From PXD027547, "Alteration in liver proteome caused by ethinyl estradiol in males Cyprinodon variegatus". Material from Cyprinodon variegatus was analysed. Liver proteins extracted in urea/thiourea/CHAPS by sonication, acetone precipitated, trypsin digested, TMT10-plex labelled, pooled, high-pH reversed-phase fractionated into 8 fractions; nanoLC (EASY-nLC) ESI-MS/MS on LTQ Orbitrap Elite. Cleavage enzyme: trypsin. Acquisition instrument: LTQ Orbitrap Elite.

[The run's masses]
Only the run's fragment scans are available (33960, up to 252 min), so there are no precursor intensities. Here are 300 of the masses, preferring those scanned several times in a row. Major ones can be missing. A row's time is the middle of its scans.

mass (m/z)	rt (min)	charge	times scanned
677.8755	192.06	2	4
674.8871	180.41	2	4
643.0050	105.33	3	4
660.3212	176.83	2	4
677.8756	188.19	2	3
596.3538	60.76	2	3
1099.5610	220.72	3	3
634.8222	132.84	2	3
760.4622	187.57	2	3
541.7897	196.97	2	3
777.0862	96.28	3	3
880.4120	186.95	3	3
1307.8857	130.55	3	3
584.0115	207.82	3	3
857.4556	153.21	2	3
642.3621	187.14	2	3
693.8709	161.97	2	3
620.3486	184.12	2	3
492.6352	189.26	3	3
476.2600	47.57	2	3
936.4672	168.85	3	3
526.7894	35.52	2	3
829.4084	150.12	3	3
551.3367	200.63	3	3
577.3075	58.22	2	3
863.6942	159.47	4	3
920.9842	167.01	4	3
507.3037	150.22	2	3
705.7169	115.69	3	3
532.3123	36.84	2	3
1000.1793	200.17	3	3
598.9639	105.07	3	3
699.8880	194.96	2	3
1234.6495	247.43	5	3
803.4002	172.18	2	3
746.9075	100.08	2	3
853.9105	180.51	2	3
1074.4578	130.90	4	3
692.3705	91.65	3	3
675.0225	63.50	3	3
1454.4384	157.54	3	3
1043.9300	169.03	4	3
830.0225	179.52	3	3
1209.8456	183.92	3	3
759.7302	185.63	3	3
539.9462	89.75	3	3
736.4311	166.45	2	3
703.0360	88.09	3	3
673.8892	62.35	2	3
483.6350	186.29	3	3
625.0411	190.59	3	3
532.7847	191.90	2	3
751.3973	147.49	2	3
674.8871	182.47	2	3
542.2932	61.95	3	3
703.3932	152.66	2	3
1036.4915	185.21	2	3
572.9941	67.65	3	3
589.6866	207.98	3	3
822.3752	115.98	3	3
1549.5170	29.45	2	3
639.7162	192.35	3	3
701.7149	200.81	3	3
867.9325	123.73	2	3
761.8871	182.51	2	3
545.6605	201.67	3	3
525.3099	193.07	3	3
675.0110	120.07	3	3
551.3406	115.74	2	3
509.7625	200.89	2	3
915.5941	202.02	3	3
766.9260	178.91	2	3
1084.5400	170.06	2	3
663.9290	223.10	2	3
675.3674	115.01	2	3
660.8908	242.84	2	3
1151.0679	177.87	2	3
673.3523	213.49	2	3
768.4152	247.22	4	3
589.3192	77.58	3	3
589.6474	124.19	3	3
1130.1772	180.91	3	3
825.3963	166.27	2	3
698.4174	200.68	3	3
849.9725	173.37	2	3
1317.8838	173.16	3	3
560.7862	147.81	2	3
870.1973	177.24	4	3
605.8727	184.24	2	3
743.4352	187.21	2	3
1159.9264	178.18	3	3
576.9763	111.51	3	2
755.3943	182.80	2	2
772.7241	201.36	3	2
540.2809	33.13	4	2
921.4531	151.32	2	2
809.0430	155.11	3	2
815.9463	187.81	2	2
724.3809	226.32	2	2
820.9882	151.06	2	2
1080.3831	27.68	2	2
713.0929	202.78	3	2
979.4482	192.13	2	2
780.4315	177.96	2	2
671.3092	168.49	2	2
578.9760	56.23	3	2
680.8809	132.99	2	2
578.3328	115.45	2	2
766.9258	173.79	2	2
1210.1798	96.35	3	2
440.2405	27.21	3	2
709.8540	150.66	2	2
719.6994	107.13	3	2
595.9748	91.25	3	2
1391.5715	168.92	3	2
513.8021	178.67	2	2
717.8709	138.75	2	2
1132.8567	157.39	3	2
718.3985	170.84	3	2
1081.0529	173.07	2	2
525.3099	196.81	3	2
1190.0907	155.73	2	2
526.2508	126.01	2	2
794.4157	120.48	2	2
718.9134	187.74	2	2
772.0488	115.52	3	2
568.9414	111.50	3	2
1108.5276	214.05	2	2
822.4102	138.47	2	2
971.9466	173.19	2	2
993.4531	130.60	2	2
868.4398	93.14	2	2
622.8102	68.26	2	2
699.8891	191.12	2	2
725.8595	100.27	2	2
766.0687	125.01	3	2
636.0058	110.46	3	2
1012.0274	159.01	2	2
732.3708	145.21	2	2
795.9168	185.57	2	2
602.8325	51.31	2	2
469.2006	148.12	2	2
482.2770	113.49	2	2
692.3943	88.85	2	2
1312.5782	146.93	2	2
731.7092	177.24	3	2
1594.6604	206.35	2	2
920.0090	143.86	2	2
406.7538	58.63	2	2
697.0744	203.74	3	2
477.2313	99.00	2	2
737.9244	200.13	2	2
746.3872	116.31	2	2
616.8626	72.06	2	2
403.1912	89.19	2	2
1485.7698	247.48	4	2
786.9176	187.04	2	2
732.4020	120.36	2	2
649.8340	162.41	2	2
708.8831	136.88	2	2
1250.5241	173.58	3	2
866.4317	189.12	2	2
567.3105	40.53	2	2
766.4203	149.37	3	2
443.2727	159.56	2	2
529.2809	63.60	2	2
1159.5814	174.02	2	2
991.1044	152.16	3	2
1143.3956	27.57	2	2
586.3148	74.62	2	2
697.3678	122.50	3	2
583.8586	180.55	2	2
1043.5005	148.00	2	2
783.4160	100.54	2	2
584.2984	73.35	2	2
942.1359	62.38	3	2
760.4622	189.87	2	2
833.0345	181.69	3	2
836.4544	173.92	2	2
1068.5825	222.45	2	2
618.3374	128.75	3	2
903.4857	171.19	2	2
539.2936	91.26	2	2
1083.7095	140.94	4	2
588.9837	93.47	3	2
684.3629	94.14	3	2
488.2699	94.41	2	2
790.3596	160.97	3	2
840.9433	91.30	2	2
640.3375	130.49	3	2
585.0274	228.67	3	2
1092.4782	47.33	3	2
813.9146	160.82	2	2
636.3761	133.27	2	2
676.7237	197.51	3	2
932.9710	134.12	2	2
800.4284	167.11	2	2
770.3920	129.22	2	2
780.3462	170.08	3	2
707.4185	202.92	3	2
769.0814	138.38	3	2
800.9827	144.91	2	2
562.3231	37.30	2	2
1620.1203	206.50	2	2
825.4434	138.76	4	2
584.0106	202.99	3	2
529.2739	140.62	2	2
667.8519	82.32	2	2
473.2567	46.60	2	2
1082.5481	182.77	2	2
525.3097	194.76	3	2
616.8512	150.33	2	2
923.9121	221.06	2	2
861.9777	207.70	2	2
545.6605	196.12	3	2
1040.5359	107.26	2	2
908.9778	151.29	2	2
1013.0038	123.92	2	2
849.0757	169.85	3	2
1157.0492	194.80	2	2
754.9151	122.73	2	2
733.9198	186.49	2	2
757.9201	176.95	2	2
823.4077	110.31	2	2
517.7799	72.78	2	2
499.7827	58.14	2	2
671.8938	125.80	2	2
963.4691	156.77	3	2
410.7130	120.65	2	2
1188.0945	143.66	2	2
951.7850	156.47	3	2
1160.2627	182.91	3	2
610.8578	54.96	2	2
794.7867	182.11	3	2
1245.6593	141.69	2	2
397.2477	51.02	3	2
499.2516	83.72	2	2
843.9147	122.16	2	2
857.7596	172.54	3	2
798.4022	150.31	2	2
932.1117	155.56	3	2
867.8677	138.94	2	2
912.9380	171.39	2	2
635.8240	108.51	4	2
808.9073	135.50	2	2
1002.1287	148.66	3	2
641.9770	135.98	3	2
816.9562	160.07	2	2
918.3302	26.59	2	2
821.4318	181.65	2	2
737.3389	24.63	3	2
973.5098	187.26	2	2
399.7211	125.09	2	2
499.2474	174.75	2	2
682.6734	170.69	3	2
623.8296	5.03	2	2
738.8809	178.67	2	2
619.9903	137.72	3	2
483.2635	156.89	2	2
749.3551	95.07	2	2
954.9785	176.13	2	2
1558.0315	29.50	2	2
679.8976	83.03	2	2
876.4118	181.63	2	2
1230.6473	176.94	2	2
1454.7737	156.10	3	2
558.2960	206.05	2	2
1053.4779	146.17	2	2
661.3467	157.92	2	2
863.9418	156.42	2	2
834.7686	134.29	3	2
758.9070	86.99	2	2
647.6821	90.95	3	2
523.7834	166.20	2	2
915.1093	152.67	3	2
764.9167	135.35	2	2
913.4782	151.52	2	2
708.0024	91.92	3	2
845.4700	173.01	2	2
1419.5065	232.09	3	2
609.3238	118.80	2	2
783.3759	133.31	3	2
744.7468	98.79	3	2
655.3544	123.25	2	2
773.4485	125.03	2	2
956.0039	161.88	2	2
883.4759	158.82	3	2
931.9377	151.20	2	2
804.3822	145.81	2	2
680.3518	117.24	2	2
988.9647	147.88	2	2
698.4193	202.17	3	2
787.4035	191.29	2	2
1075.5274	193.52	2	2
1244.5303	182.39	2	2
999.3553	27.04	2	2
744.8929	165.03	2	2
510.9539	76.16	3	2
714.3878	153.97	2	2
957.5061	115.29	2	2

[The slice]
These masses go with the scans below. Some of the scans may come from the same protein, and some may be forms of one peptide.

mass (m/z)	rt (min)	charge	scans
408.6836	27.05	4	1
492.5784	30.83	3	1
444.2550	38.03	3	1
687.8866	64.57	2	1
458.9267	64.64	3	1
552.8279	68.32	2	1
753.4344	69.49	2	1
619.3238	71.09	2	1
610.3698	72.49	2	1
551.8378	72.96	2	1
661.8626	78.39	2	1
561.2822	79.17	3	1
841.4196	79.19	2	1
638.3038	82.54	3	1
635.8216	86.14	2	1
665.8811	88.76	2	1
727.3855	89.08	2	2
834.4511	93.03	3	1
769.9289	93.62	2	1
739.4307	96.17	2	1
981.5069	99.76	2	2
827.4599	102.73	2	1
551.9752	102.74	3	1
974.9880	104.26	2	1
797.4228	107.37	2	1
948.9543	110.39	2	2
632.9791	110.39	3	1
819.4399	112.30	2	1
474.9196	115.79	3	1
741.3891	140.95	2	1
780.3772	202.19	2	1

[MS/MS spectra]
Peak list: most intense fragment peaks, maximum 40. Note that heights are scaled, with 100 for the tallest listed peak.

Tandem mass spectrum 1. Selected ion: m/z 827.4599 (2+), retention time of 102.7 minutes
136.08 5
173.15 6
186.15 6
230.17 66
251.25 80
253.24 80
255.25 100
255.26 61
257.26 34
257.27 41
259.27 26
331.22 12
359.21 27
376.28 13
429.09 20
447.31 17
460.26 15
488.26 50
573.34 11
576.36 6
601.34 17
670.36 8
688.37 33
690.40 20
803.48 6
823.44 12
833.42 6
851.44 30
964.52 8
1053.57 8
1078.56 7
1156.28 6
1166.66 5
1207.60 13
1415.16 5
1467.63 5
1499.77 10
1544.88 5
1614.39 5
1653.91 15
Peptide: (tmt)-EEISYINEAK(tmt)
Probability correct: 0.99
Fragment annotation: 376.28 -> y1, 447.31 -> y2, 576.36 -> y3, 690.40 -> y4, 803.48 -> y5, 1053.57 -> y7, 1166.66 -> y8, 359.21 -> b1, 488.26 -> b2, 601.34 -> b3, 688.37 -> b4, 851.44 -> b5, 964.52 -> b6, 1078.56 -> b7, 1207.60 -> b8, 670.36 -> b4-H2O, 833.42 -> b5-H2O, 331.22 -> a1, 460.26 -> a2, 573.34 -> a3, 823.44 -> a5, 1653.91 -> precursor, 136.08 -> imm Y, 230.17 -> tag ion

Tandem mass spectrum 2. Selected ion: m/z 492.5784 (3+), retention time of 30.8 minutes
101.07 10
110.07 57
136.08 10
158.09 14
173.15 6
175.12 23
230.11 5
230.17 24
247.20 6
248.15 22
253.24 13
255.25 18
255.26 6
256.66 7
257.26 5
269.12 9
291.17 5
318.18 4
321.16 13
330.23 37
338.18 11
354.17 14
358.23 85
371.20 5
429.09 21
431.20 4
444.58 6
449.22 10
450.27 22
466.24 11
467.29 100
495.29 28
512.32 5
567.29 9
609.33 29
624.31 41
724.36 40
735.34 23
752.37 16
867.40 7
Peptide: (tmt)-QHNDQGTQYR
Probability correct: 0.99
Fragment annotation: 175.12 -> y1, 338.18 -> y2, 466.24 -> y3, 567.29 -> y4, 624.31 -> y5, 752.37 -> y6, 867.40 -> y7, 358.23 -> b1, 495.29 -> b2, 248.15 -> b2^2, 609.33 -> b3, 724.36 -> b4, 158.09 -> y1-NH3, 321.16 -> y2-NH3, 449.22 -> y3-NH3, 735.34 -> y6-NH3, 354.17 -> b4-NH3^2, 330.23 -> a1, 467.29 -> a2, 230.11 -> internal TQ, 101.07 -> imm Q, 110.07 -> imm H, 136.08 -> imm Y, 230.17 -> tag ion

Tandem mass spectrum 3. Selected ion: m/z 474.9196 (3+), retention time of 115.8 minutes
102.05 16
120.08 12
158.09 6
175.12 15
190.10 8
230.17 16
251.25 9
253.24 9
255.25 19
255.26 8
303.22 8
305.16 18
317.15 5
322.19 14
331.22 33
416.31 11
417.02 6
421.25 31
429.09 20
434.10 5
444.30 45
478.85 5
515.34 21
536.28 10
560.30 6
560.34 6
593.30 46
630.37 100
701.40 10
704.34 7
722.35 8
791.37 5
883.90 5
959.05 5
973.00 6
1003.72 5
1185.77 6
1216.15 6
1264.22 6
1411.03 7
Peptide: (tmt)-TLADAEGDVFR
Probability correct: 0.99
Fragment annotation: 175.12 -> y1, 322.19 -> y2, 421.25 -> y3, 536.28 -> y4, 593.30 -> y5, 722.35 -> y6, 331.22 -> b1, 444.30 -> b2, 515.34 -> b3, 630.37 -> b4, 701.40 -> b5, 158.09 -> y1-NH3, 305.16 -> y2-NH3, 704.34 -> y6-H2O, 303.22 -> a1, 416.31 -> a2, 102.05 -> imm E, 120.08 -> imm F, 230.17 -> tag ion

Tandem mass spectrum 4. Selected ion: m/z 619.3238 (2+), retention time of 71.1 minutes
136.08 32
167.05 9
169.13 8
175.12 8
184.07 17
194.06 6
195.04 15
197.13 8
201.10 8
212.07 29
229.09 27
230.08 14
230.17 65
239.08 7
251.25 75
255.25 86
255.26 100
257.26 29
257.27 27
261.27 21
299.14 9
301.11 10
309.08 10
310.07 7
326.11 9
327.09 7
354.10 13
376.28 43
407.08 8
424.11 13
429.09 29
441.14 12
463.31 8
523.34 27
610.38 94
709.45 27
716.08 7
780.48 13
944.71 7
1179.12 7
Peptide: NNNDAVSFK(tmt)
Probability correct: 0.99
Fragment annotation: 376.28 -> y1, 523.34 -> y2, 610.38 -> y3, 709.45 -> y4, 780.48 -> y5, 229.09 -> b2, 212.07 -> b2-NH3, 326.11 -> b3-NH3, 441.14 -> b4-NH3, 201.10 -> a2, 301.11 -> internal NDA, 230.17 -> tag ion

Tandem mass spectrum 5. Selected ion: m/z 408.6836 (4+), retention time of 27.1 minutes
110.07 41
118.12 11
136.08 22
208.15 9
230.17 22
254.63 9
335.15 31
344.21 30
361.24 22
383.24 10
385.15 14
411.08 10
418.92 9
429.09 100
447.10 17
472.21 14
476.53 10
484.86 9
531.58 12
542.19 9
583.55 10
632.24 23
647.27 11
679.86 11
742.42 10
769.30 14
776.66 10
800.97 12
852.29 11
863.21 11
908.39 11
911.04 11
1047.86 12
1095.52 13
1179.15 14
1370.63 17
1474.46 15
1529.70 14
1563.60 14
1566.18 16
Peptide: (tmt)-NQNNYHC(cam)HC(cam)R
Probability correct: 0.99
Fragment annotation: 335.15 -> y2, 472.21 -> y3, 632.24 -> y4, 769.30 -> y5, 385.15 -> y5^2, 344.21 -> b1, 110.07 -> imm H, 136.08 -> imm Y, 230.17 -> tag ion

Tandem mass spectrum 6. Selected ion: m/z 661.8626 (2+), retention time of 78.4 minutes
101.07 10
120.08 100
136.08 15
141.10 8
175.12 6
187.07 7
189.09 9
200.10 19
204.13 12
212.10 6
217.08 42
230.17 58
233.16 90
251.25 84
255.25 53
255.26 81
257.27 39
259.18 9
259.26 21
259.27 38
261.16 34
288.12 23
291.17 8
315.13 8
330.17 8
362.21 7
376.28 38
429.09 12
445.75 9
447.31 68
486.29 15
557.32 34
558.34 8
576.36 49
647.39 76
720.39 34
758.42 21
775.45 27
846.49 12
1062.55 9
Peptide: FLTDAQAEAK(tmt)
Probability correct: 0.99
Fragment annotation: 376.28 -> y1, 447.31 -> y2, 576.36 -> y3, 647.39 -> y4, 775.45 -> y5, 846.49 -> y6, 1062.55 -> y8, 261.16 -> b2, 362.21 -> b3, 558.34 -> y3-H2O, 758.42 -> y5-NH3, 233.16 -> a2, 187.07 -> internal DA, 189.09 -> internal TD-CO, 200.10 -> internal AQ, 217.08 -> internal TD, 288.12 -> internal TDA, 315.13 -> internal DAQ, 330.17 -> internal LTD, 101.07 -> imm Q, 120.08 -> imm F, 230.17 -> tag ion

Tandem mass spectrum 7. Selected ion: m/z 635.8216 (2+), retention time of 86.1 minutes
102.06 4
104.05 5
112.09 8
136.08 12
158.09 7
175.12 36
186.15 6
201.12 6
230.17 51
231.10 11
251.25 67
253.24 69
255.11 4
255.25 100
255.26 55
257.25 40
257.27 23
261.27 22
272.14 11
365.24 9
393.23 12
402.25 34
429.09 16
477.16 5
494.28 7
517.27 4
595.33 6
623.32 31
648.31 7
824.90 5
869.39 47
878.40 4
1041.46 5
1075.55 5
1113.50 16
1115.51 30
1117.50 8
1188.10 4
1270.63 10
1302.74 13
Peptide: (tmt)-YTEMDLNR
Probability correct: 0.99
Fragment annotation: 175.12 -> y1, 402.25 -> y3, 517.27 -> y4, 648.31 -> y5, 878.40 -> y7, 393.23 -> b1, 494.28 -> b2, 623.32 -> b3, 869.39 -> b5, 158.09 -> y1-NH3, 272.14 -> y2-NH3, 365.24 -> a1, 595.33 -> a3, 1270.63 -> precursor, 477.16 -> internal TEMD, 102.06 -> imm E, 104.05 -> imm M, 112.09 -> imm R-NH3, 136.08 -> imm Y, 230.17 -> tag ion

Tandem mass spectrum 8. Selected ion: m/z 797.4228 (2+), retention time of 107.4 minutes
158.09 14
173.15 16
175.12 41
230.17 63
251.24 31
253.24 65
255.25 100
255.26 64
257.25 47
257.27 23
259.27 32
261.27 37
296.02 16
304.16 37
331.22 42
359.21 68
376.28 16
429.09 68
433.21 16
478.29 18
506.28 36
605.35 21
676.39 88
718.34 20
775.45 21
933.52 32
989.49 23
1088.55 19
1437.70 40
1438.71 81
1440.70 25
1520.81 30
Peptide: (tmt)-EFVAVTGVEEER
Probability correct: 0.99
Fragment annotation: 175.12 -> y1, 304.16 -> y2, 433.21 -> y3, 718.34 -> y6, 989.49 -> y9, 1088.55 -> y10, 359.21 -> b1, 506.28 -> b2, 605.35 -> b3, 676.39 -> b4, 775.45 -> b5, 933.52 -> b7, 158.09 -> y1-NH3, 331.22 -> a1, 478.29 -> a2, 230.17 -> tag ion

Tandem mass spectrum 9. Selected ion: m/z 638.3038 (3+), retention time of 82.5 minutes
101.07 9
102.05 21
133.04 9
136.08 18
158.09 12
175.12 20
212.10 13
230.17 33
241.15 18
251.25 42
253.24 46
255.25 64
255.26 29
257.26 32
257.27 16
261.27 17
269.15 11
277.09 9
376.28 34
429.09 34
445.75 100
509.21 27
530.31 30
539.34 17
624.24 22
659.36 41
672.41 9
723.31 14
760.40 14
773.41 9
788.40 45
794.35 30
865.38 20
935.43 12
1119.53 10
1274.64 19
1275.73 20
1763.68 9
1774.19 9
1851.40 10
Peptide: (tmt)-ATQEEM(ox)LAAVDSC(cam)SR
Probability correct: 0.99
Fragment annotation: 175.12 -> y1, 509.21 -> y4, 624.24 -> y5, 723.31 -> y6, 794.35 -> y7, 865.38 -> y8, 530.31 -> b3, 659.36 -> b4, 788.40 -> b5, 935.43 -> b6, 158.09 -> y1-NH3, 760.40 -> a5, 101.07 -> imm Q, 102.05 -> imm E, 133.04 -> imm C(cam), 230.17 -> tag ion

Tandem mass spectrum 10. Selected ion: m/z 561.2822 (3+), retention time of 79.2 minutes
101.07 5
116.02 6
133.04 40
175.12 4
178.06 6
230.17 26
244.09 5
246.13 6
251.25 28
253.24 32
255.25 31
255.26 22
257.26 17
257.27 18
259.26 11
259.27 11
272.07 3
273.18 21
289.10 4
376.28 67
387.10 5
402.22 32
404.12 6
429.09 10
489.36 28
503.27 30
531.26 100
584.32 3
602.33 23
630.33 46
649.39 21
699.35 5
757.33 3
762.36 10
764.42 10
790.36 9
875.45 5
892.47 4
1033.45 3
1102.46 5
Peptide: (tmt)-GDEVC(cam)QDC(cam)IK(tmt)
Probability correct: 0.99
Fragment annotation: 376.28 -> y1, 489.36 -> y2, 649.39 -> y3, 764.42 -> y4, 892.47 -> y5, 402.22 -> b2, 531.26 -> b3, 630.33 -> b4, 790.36 -> b5, 1033.45 -> b7, 875.45 -> y5-NH3, 503.27 -> a3, 602.33 -> a4, 762.36 -> a5, 244.09 -> internal QD, 289.10 -> internal C(cam)Q, 404.12 -> internal C(cam)QD, 101.07 -> imm Q, 133.04 -> imm C(cam), 230.17 -> tag ion

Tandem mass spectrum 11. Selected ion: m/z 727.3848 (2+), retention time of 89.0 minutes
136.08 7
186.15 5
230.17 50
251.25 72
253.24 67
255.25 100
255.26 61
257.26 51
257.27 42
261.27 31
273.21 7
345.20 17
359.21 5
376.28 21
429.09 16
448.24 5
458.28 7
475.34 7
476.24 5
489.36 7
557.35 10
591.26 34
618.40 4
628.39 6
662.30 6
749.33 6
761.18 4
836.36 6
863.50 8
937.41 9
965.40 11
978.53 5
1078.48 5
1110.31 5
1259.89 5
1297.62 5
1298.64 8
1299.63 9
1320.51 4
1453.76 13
Peptide: (tmt)-DMDASSELK(tmt)
Probability correct: 0.99
Fragment annotation: 376.28 -> y1, 489.36 -> y2, 618.40 -> y3, 863.50 -> y6, 978.53 -> y7, 345.20 -> b1, 476.24 -> b2, 591.26 -> b3, 662.30 -> b4, 749.33 -> b5, 836.36 -> b6, 965.40 -> b7, 1078.48 -> b8, 448.24 -> a2, 937.41 -> a7, 1453.76 -> precursor, 230.17 -> tag ion

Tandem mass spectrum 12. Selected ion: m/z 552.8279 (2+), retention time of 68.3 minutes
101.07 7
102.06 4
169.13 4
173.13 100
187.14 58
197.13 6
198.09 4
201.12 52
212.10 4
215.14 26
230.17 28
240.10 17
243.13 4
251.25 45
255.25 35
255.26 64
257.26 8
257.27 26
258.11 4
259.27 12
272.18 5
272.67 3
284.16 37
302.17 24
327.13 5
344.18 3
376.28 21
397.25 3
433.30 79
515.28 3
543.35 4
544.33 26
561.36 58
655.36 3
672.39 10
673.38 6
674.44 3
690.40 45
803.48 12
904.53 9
Peptide: SITLEQGK(tmt)
Probability correct: 0.99
Fragment annotation: 376.28 -> y1, 433.30 -> y2, 561.36 -> y3, 690.40 -> y4, 803.48 -> y5, 904.53 -> y6, 201.12 -> b2, 302.17 -> b3, 543.35 -> y3-H2O, 544.33 -> y3-NH3, 672.39 -> y4-H2O, 673.38 -> y4-NH3, 284.16 -> b3-H2O, 397.25 -> b4-H2O, 173.13 -> a2, 187.14 -> internal IT-CO, 197.13 -> internal IT-H2O, 215.14 -> internal IT, 240.10 -> internal EQ-H2O, 243.13 -> internal LE, 258.11 -> internal EQ, 344.18 -> internal TLE, 101.07 -> imm Q, 102.06 -> imm E, 230.17 -> tag ion

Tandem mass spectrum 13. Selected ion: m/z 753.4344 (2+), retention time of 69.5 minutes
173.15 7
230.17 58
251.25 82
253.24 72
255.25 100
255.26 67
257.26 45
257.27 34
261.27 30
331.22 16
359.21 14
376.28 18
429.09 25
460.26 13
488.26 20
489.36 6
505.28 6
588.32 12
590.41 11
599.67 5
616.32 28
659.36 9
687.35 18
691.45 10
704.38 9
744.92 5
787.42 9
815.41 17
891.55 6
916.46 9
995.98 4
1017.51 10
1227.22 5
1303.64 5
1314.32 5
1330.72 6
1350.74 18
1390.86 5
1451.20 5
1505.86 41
Peptide: (tmt)-EEQAQTTLK(tmt)
Probability correct: 0.99
Fragment annotation: 376.28 -> y1, 489.36 -> y2, 590.41 -> y3, 691.45 -> y4, 359.21 -> b1, 488.26 -> b2, 616.32 -> b3, 687.35 -> b4, 815.41 -> b5, 916.46 -> b6, 1017.51 -> b7, 331.22 -> a1, 460.26 -> a2, 588.32 -> a3, 659.36 -> a4, 787.42 -> a5, 744.92 -> precursor-NH3^2, 1505.86 -> precursor, 230.17 -> tag ion

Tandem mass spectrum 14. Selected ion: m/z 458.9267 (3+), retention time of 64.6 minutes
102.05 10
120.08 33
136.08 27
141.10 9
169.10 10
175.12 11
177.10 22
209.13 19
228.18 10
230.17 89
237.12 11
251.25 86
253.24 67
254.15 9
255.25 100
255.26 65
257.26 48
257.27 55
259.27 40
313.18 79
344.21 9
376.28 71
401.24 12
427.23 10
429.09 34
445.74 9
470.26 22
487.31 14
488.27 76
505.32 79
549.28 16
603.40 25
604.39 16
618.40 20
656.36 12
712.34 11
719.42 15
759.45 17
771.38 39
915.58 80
Peptide: (tmt)-GGGSPADVEK(tmt)
Probability correct: 0.99
Fragment annotation: 376.28 -> y1, 505.32 -> y2, 719.42 -> y4, 344.21 -> b2, 401.24 -> b3, 488.27 -> b4, 656.36 -> b6, 771.38 -> b7, 487.31 -> y2-H2O, 470.26 -> b4-H2O, 102.05 -> imm E, 230.17 -> tag ion

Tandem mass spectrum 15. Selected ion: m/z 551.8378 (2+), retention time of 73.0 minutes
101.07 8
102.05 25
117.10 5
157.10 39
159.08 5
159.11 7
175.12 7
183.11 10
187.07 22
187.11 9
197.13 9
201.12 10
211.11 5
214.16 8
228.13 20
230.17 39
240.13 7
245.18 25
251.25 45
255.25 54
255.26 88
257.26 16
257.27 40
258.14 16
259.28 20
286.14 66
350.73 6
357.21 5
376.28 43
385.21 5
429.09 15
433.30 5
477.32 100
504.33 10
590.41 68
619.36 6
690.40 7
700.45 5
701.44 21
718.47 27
Peptide: VGEVQITK(tmt)
Probability correct: 0.99
Fragment annotation: 376.28 -> y1, 477.32 -> y2, 590.41 -> y3, 718.47 -> y4, 157.10 -> b2, 286.14 -> b3, 385.21 -> b4, 701.44 -> y4-NH3, 350.73 -> y4-H2O^2, 258.14 -> a3, 357.21 -> a4, 159.08 -> internal GE-CO, 187.07 -> internal GE, 228.13 -> internal VQ, 101.07 -> imm Q, 102.05 -> imm E, 230.17 -> tag ion

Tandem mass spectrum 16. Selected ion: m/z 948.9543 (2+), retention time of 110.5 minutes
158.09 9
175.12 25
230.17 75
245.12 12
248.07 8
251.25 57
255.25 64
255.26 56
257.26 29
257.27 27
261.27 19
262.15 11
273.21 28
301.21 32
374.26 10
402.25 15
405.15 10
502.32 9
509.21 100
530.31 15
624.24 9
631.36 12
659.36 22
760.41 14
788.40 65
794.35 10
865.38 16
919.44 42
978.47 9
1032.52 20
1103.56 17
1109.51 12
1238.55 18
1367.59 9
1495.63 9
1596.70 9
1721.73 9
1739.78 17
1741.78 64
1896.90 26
Compared with scan 9, the neutral mass is about 16.00 Da lighter. Recurring here: that scan's b3, b4, b5, y1, y4, y5, y7 and y8. Moved by the same mass: that scan's b6 to 919.44.
Peptide: (tmt)-ATQEEMLAAVDSC(cam)SR
Probability correct: 0.99
Fragment annotation: 175.12 -> y1, 262.15 -> y2, 509.21 -> y4, 624.24 -> y5, 794.35 -> y7, 865.38 -> y8, 978.47 -> y9, 1109.51 -> y10, 1238.55 -> y11, 1367.59 -> y12, 1596.70 -> y14, 301.21 -> b1, 402.25 -> b2, 530.31 -> b3, 659.36 -> b4, 788.40 -> b5, 919.44 -> b6, 1032.52 -> b7, 1103.56 -> b8, 158.09 -> y1-NH3, 245.12 -> y2-NH3, 405.15 -> y3-NH3, 273.21 -> a1, 374.26 -> a2, 502.32 -> a3, 631.36 -> a4, 760.41 -> a5, 1896.90 -> precursor, 248.07 -> internal SC(cam), 230.17 -> tag ion

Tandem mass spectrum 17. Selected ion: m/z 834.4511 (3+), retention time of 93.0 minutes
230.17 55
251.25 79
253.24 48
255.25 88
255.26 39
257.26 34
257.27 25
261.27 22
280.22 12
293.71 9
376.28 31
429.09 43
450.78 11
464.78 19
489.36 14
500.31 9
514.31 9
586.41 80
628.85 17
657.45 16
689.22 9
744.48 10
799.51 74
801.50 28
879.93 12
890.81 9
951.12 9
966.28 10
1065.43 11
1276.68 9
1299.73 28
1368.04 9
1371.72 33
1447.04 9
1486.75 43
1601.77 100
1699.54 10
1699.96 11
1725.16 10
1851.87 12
Peptide: (tmt)-K(tmt)PDEVNDDDDVGSAPLK(tmt)
Probability correct: 0.99
Fragment annotation: 376.28 -> y1, 489.36 -> y2, 586.41 -> y3, 293.71 -> y3^2, 657.45 -> y4, 744.48 -> y5, 801.50 -> y6, 799.51 -> b3, 464.78 -> b4^2, 514.31 -> b5^2, 628.85 -> b7^2, 1371.72 -> b8, 1486.75 -> b9, 1601.77 -> b10, 230.17 -> tag ion

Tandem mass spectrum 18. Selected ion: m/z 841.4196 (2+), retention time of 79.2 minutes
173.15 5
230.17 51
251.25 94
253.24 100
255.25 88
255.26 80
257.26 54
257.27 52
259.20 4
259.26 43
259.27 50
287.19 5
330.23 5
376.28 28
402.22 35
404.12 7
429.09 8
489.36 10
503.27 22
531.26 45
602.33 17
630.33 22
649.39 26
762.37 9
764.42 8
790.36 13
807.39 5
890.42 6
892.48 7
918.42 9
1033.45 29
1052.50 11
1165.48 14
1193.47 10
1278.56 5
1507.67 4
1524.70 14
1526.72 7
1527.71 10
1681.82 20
The same neutral mass as scan 10, at another charge and at about the same time. The peaks in common include scan 10's b4, b5, b7, y1, y2, y3, y4 and y5.
Peptide: (tmt)-GDEVC(cam)QDC(cam)IK(tmt)
Probability correct: 0.99
Fragment annotation: 376.28 -> y1, 489.36 -> y2, 649.39 -> y3, 764.42 -> y4, 892.48 -> y5, 1052.50 -> y6, 287.19 -> b1, 402.22 -> b2, 531.26 -> b3, 630.33 -> b4, 790.36 -> b5, 918.42 -> b6, 1033.45 -> b7, 1193.47 -> b8, 259.20 -> a1, 503.27 -> a3, 602.33 -> a4, 762.37 -> a5, 890.42 -> a6, 1165.48 -> a8, 1681.82 -> precursor, 404.12 -> internal C(cam)QD, 230.17 -> tag ion

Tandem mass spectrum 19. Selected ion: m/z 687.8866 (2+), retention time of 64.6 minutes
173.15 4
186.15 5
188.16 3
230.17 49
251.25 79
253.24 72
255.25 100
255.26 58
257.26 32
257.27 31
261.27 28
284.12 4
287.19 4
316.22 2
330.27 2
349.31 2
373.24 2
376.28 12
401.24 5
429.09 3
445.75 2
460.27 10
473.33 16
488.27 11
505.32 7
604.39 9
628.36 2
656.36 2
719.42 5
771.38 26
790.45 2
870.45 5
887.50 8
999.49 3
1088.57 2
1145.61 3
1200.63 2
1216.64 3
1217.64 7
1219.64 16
Same neutral mass as scan 14, at another charge and at about the same time. Recurring here: scan 14's b3, b4, b6, b7, y1, y2 and y4.
Peptide: (tmt)-GGGSPADVEK(tmt)
Probability correct: 0.99
Fragment annotation: 376.28 -> y1, 505.32 -> y2, 604.39 -> y3, 719.42 -> y4, 790.45 -> y5, 887.50 -> y6, 1088.57 -> y9, 287.19 -> b1, 401.24 -> b3, 488.27 -> b4, 656.36 -> b6, 771.38 -> b7, 870.45 -> b8, 999.49 -> b9, 316.22 -> a2, 373.24 -> a3, 460.27 -> a4, 628.36 -> a6, 230.17 -> tag ion

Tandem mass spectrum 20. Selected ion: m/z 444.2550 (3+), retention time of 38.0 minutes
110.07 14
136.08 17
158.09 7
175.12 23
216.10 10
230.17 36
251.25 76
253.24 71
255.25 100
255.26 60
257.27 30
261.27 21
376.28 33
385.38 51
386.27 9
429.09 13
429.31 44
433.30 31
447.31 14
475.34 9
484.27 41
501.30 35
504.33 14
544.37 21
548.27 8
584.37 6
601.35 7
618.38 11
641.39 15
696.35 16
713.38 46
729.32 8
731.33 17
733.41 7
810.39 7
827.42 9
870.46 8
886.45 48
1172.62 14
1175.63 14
Peptide: (tmt)-RDPDNAGK(tmt)
Probability correct: 0.99
Fragment annotation: 376.28 -> y1, 433.30 -> y2, 504.33 -> y3, 618.38 -> y4, 733.41 -> y5, 386.27 -> b1, 501.30 -> b2, 713.38 -> b4, 827.42 -> b5, 601.35 -> y4-NH3, 484.27 -> b2-NH3, 696.35 -> b4-NH3, 810.39 -> b5-NH3, 230.17 -> tag ion

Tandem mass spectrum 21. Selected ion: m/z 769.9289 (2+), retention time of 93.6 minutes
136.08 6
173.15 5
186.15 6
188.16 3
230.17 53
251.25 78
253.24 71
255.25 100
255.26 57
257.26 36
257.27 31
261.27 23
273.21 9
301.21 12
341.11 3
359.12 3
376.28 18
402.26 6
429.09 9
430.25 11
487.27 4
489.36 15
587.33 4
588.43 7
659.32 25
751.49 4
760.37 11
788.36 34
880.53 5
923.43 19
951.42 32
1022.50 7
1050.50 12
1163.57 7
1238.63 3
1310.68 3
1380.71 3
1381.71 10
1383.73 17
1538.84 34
Peptide: (tmt)-AEGGDEYVIK(tmt)
Probability correct: 0.99
Fragment annotation: 376.28 -> y1, 489.36 -> y2, 588.43 -> y3, 751.49 -> y4, 880.53 -> y5, 301.21 -> b1, 430.25 -> b2, 487.27 -> b3, 659.32 -> b5, 788.36 -> b6, 951.42 -> b7, 1050.50 -> b8, 1163.57 -> b9, 273.21 -> a1, 402.26 -> a2, 760.37 -> a6, 923.43 -> a7, 1022.50 -> a8, 1538.84 -> precursor, 359.12 -> internal EGGD, 136.08 -> imm Y, 230.17 -> tag ion

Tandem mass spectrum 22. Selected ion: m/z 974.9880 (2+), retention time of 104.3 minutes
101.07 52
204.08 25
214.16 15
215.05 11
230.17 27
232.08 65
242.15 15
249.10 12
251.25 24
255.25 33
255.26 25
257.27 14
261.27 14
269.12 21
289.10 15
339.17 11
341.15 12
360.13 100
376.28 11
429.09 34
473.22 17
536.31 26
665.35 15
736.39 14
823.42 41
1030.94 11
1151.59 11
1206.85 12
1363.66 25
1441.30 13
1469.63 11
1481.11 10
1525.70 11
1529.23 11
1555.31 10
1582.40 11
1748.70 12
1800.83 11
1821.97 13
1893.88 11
Peptide: AC(cam)QLIPDQSLSAEC(cam)K(tmt)
Probability correct: 0.99
Fragment annotation: 376.28 -> y1, 536.31 -> y2, 665.35 -> y3, 736.39 -> y4, 823.42 -> y5, 1151.59 -> y8, 1363.66 -> y10, 232.08 -> b2, 360.13 -> b3, 473.22 -> b4, 204.08 -> a2, 214.16 -> internal QL-CO, 242.15 -> internal QL, 289.10 -> internal C(cam)Q, 341.15 -> internal PDQ, 101.07 -> imm Q, 230.17 -> tag ion

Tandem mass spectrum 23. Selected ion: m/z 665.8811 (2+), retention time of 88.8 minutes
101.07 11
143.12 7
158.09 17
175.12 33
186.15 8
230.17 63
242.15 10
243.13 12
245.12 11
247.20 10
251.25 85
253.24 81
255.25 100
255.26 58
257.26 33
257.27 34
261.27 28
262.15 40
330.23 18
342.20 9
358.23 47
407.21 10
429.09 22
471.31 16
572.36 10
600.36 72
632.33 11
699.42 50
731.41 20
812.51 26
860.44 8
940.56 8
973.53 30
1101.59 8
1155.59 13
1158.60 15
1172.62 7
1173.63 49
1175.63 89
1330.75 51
Peptide: (tmt)-QIEVLQESR
Probability correct: 0.99
Fragment annotation: 175.12 -> y1, 262.15 -> y2, 632.33 -> y5, 731.41 -> y6, 860.44 -> y7, 973.53 -> y8, 358.23 -> b1, 471.31 -> b2, 600.36 -> b3, 699.42 -> b4, 812.51 -> b5, 940.56 -> b6, 158.09 -> y1-NH3, 245.12 -> y2-NH3, 330.23 -> a1, 572.36 -> a3, 1330.75 -> precursor, 342.20 -> internal IEV, 101.07 -> imm Q, 230.17 -> tag ion

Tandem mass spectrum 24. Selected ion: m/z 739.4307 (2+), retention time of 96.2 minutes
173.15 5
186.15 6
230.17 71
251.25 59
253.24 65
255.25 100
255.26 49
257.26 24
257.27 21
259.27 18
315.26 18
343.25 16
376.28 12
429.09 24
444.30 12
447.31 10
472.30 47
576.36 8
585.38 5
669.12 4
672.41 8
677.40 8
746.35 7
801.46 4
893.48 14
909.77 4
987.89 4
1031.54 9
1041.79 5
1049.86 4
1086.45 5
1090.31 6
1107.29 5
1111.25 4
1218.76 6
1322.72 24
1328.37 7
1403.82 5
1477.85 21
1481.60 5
Peptide: (tmt)-IEISETEAK(tmt)
Probability correct: 0.99
Fragment annotation: 376.28 -> y1, 447.31 -> y2, 576.36 -> y3, 677.40 -> y4, 893.48 -> y6, 343.25 -> b1, 472.30 -> b2, 585.38 -> b3, 672.41 -> b4, 801.46 -> b5, 1031.54 -> b7, 315.26 -> a1, 444.30 -> a2, 1477.85 -> precursor, 230.17 -> tag ion

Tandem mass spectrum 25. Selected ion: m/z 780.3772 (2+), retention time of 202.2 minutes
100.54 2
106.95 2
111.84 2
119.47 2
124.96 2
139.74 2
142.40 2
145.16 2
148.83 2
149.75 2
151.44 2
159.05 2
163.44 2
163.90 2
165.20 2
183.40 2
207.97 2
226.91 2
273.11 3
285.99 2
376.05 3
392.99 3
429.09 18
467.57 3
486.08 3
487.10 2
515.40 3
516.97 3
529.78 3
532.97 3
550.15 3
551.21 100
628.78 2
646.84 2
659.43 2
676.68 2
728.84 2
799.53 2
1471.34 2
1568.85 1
Peptide: none found

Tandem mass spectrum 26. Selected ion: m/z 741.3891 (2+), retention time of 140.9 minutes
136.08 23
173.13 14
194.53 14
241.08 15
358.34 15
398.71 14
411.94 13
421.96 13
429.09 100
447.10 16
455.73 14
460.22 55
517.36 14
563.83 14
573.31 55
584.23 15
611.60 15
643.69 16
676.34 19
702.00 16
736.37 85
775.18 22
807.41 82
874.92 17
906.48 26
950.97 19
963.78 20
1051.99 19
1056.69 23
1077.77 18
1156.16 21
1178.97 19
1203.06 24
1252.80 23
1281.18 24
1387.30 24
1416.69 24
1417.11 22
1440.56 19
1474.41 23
Peptide: (tmt)-DDLYAVTSLQQ
Probability correct: 0.55
Other candidates: none of these (prob. 0.45)
Fragment annotation: 460.22 -> b2, 573.31 -> b3, 736.37 -> b4, 807.41 -> b5, 906.48 -> b6, 136.08 -> imm Y

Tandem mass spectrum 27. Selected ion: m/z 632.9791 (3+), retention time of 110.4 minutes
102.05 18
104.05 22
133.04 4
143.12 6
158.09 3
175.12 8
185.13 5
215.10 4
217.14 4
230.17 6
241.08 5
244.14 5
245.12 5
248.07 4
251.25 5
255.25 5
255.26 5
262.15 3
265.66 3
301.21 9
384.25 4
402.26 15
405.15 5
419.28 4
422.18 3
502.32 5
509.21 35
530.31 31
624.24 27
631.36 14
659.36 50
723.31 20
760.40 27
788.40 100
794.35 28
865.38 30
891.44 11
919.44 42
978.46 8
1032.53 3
The same neutral mass as scan 16, in a different charge state and at about the same time. Recurring here: scan 16's b7, y1, y2, y4, y5, y7, y8 and y9.
Peptide: (tmt)-ATQEEMLAAVDSC(cam)SR
Probability correct: 0.90
Fragment annotation: 175.12 -> y1, 262.15 -> y2, 422.18 -> y3, 509.21 -> y4, 624.24 -> y5, 723.31 -> y6, 794.35 -> y7, 865.38 -> y8, 978.46 -> y9, 301.21 -> b1, 402.26 -> b2, 530.31 -> b3, 659.36 -> b4, 788.40 -> b5, 919.44 -> b6, 1032.53 -> b7, 158.09 -> y1-NH3, 244.14 -> y2-H2O, 245.12 -> y2-NH3, 405.15 -> y3-NH3, 384.25 -> b2-H2O, 502.32 -> a3, 631.36 -> a4, 760.40 -> a5, 891.44 -> a6, 185.13 -> internal LA, 215.10 -> internal VD, 248.07 -> internal SC(cam), 102.05 -> imm E, 104.05 -> imm M, 133.04 -> imm C(cam), 230.17 -> tag ion

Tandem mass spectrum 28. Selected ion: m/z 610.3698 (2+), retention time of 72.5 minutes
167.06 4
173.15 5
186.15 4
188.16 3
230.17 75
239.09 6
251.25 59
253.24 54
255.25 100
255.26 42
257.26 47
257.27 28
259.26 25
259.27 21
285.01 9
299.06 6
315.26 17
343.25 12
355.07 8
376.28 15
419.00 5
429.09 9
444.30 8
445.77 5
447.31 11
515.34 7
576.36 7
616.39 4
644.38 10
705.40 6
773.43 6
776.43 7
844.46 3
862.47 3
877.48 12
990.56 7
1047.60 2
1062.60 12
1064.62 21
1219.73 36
Peptide: (tmt)-ITAEEAK(tmt)
Probability correct: 0.99
Fragment annotation: 376.28 -> y1, 447.31 -> y2, 576.36 -> y3, 705.40 -> y4, 776.43 -> y5, 877.48 -> y6, 343.25 -> b1, 444.30 -> b2, 515.34 -> b3, 644.38 -> b4, 773.43 -> b5, 844.46 -> b6, 315.26 -> a1, 616.39 -> a4, 1219.73 -> precursor, 230.17 -> tag ion

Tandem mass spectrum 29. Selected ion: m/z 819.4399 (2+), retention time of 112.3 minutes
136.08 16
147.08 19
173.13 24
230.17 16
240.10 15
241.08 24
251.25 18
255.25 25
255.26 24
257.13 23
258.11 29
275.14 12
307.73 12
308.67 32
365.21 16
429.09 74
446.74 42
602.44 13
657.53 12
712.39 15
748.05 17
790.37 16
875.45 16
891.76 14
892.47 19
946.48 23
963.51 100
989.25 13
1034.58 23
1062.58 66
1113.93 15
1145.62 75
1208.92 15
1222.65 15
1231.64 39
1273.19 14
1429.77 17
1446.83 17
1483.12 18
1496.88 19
Peptide: (tmt)-RDDLYAVTSLQQ
Probability correct: 0.90
Fragment annotation: 147.08 -> y1, 275.14 -> y2, 892.47 -> b5, 963.51 -> b6, 1062.58 -> b7, 257.13 -> y2-H2O, 258.11 -> y2-NH3, 712.39 -> b4-NH3, 875.45 -> b5-NH3, 946.48 -> b6-NH3, 1145.62 -> b8-H2O, 1034.58 -> a7, 136.08 -> imm Y, 230.17 -> tag ion

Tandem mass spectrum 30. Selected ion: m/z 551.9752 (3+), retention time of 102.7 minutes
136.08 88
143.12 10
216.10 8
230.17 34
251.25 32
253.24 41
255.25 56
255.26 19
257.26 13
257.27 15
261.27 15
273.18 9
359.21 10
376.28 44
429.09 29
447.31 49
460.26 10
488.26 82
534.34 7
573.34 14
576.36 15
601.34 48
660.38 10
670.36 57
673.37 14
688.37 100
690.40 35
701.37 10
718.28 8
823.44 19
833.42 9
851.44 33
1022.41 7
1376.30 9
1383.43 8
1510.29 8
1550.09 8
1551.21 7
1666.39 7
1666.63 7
Same neutral mass as scan 1, in a different charge state and at about the same time. The peaks in common include scan 1's b2, b3, b4, b5, y1, y2, y3 and y4.
Peptide: (tmt)-EEISYINEAK(tmt)
Probability correct: 0.99
Fragment annotation: 376.28 -> y1, 447.31 -> y2, 576.36 -> y3, 690.40 -> y4, 359.21 -> b1, 488.26 -> b2, 601.34 -> b3, 688.37 -> b4, 851.44 -> b5, 673.37 -> y4-NH3, 670.36 -> b4-H2O, 833.42 -> b5-H2O, 460.26 -> a2, 573.34 -> a3, 660.38 -> a4, 823.44 -> a5, 136.08 -> imm Y, 230.17 -> tag ion

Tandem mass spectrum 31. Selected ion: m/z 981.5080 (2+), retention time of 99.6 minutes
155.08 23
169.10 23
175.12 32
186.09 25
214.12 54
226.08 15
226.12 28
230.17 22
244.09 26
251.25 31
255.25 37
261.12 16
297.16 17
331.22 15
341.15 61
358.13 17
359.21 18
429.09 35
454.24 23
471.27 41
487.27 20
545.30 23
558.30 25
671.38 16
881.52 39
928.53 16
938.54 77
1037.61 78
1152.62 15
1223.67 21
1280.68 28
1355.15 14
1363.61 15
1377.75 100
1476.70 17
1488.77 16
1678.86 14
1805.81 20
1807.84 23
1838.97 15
Peptide: VNAGDQPGADVGPLISPQAR
Probability correct: 0.99
Fragment annotation: 175.12 -> y1, 471.27 -> y4, 558.30 -> y5, 671.38 -> y6, 881.52 -> y8, 938.54 -> y9, 1037.61 -> y10, 1223.67 -> y12, 1377.75 -> y14, 214.12 -> b2, 454.24 -> y4-NH3, 155.08 -> internal PG, 186.09 -> internal NA, 226.12 -> internal QP, 244.09 -> internal DQ, 297.16 -> internal PQA, 341.15 -> internal DQP, 358.13 -> internal NAGD

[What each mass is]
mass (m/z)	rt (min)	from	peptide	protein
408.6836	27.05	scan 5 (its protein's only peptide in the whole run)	(tmt)-NQNNYHC(cam)HC(cam)R	Sialidase-1 (A0A3Q2CAQ5) (rests on one peptide)
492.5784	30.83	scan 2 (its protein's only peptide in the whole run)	(tmt)-QHNDQGTQYR	Mitochondrial peptide methionine sulfoxide reductase (A0A3Q2FXK9) (rests on one peptide)
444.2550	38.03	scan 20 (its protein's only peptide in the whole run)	(tmt)-RDPDNAGK(tmt)	Si:ch211-210c8.6 (A0A3Q2DYS3) (rests on one peptide)
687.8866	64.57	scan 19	(tmt)-GGGSPADVEK(tmt)	60 kDa heat shock protein, mitochondrial (A0A3Q2DP15)
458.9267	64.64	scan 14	(tmt)-GGGSPADVEK(tmt)	60 kDa heat shock protein, mitochondrial (A0A3Q2DP15)
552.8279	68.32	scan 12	SITLEQGK(tmt)	Methylmalonate-semialdehyde/malonate-semialdehyde dehydrogenase [acylating], mitochondrial (A0A3Q2EJU0)
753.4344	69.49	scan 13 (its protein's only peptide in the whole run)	(tmt)-EEQAQTTLK(tmt)	CTAGE family member 5, ER export factor (A0A3Q2DNC1) (rests on one peptide)
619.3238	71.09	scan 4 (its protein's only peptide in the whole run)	NNNDAVSFK(tmt)	Lysosomal Pro-X carboxypeptidase (A0A3Q2GN20) (rests on one peptide)
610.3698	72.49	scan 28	(tmt)-ITAEEAK(tmt)	40S ribosomal protein S4 (A0A3Q2CY09)
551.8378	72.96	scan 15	VGEVQITK(tmt)	60 kDa heat shock protein, mitochondrial (A0A3Q2DP15)
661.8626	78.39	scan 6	FLTDAQAEAK(tmt)	Prosaposin (A0A3Q2CDA2)
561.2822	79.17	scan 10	(tmt)-GDEVC(cam)QDC(cam)IK(tmt)	Prosaposin (A0A3Q2CDA2)
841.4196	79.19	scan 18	(tmt)-GDEVC(cam)QDC(cam)IK(tmt)	Prosaposin (A0A3Q2CDA2)
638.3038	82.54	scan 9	(tmt)-ATQEEM(ox)LAAVDSC(cam)SR	Methylmalonate-semialdehyde/malonate-semialdehyde dehydrogenase [acylating], mitochondrial (A0A3Q2EJU0)
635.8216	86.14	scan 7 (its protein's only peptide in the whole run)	(tmt)-YTEMDLNR	N-acyl-aromatic-L-amino acid amidohydrolase (A0A3Q2DPA8) (rests on one peptide)
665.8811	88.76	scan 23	(tmt)-QIEVLQESR	Tubulin-specific chaperone A (A0A3Q2E4L6)
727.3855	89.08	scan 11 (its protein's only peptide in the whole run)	(tmt)-DMDASSELK(tmt)	Membrane magnesium transporter (A0A3Q2ED48) (rests on one peptide)
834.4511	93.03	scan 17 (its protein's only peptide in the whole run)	(tmt)-K(tmt)PDEVNDDDDVGSAPLK(tmt)	Basigin (A0A3Q2FJP5) (rests on one peptide)
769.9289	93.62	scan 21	(tmt)-AEGGDEYVIK(tmt)	Tubulin-specific chaperone A (A0A3Q2E4L6)
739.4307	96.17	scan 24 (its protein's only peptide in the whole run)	(tmt)-IEISETEAK(tmt)	Putative monooxygenase p33MONOX (A0A3Q2G3T4) (rests on one peptide)
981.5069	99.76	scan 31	VNAGDQPGADVGPLISPQAR	Methylmalonate-semialdehyde/malonate-semialdehyde dehydrogenase [acylating], mitochondrial (A0A3Q2EJU0)
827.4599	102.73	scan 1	(tmt)-EEISYINEAK(tmt)	Tubulin-specific chaperone A (A0A3Q2E4L6)
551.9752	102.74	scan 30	(tmt)-EEISYINEAK(tmt)	Tubulin-specific chaperone A (A0A3Q2E4L6)
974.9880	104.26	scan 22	AC(cam)QLIPDQSLSAEC(cam)K(tmt)	Prosaposin (A0A3Q2CDA2)
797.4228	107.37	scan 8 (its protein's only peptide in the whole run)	(tmt)-EFVAVTGVEEER	NSFL1 cofactor p47 (A0A3Q2E0T4) (rests on one peptide)
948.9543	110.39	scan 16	(tmt)-ATQEEMLAAVDSC(cam)SR	Methylmalonate-semialdehyde/malonate-semialdehyde dehydrogenase [acylating], mitochondrial (A0A3Q2EJU0)
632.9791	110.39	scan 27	(tmt)-ATQEEMLAAVDSC(cam)SR	Methylmalonate-semialdehyde/malonate-semialdehyde dehydrogenase [acylating], mitochondrial (A0A3Q2EJU0)
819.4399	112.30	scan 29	(tmt)-RDDLYAVTSLQQ	omega-amidase (A0A3Q2FXU1)
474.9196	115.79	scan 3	(tmt)-TLADAEGDVFR	Methylmalonate-semialdehyde/malonate-semialdehyde dehydrogenase [acylating], mitochondrial (A0A3Q2EJU0)
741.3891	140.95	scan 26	(tmt)-DDLYAVTSLQQ (uncertain)	omega-amidase (A0A3Q2FXU1), if the peptide is right
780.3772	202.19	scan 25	unknown	-

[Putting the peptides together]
- Scans 1, 21, 23 and 30: 3 peptides of Tubulin-specific chaperone A (A0A3Q2E4L6). These scans cover residues 22-31, 42-51 and 53-61 of its 108 residues.
- Scans 3, 9, 12, 16, 27 and 31: 4 peptides of Methylmalonate-semialdehyde/malonate-semialdehyde dehydrogenase [acylating], mitochondrial (A0A3Q2EJU0). These scans cover residues 65-79, 113-131 and 336-355 of its 526 residues.
- Scans 6, 10, 18 and 22: 3 peptides of Prosaposin (A0A3Q2CDA2). These scans cover residues 91-105 and 197-216 of its 537 residues.
- Scans 14, 15 and 19: 2 peptides of 60 kDa heat shock protein, mitochondrial (A0A3Q2DP15). These scans cover residues 345-352 and 360-369 of its 575 residues.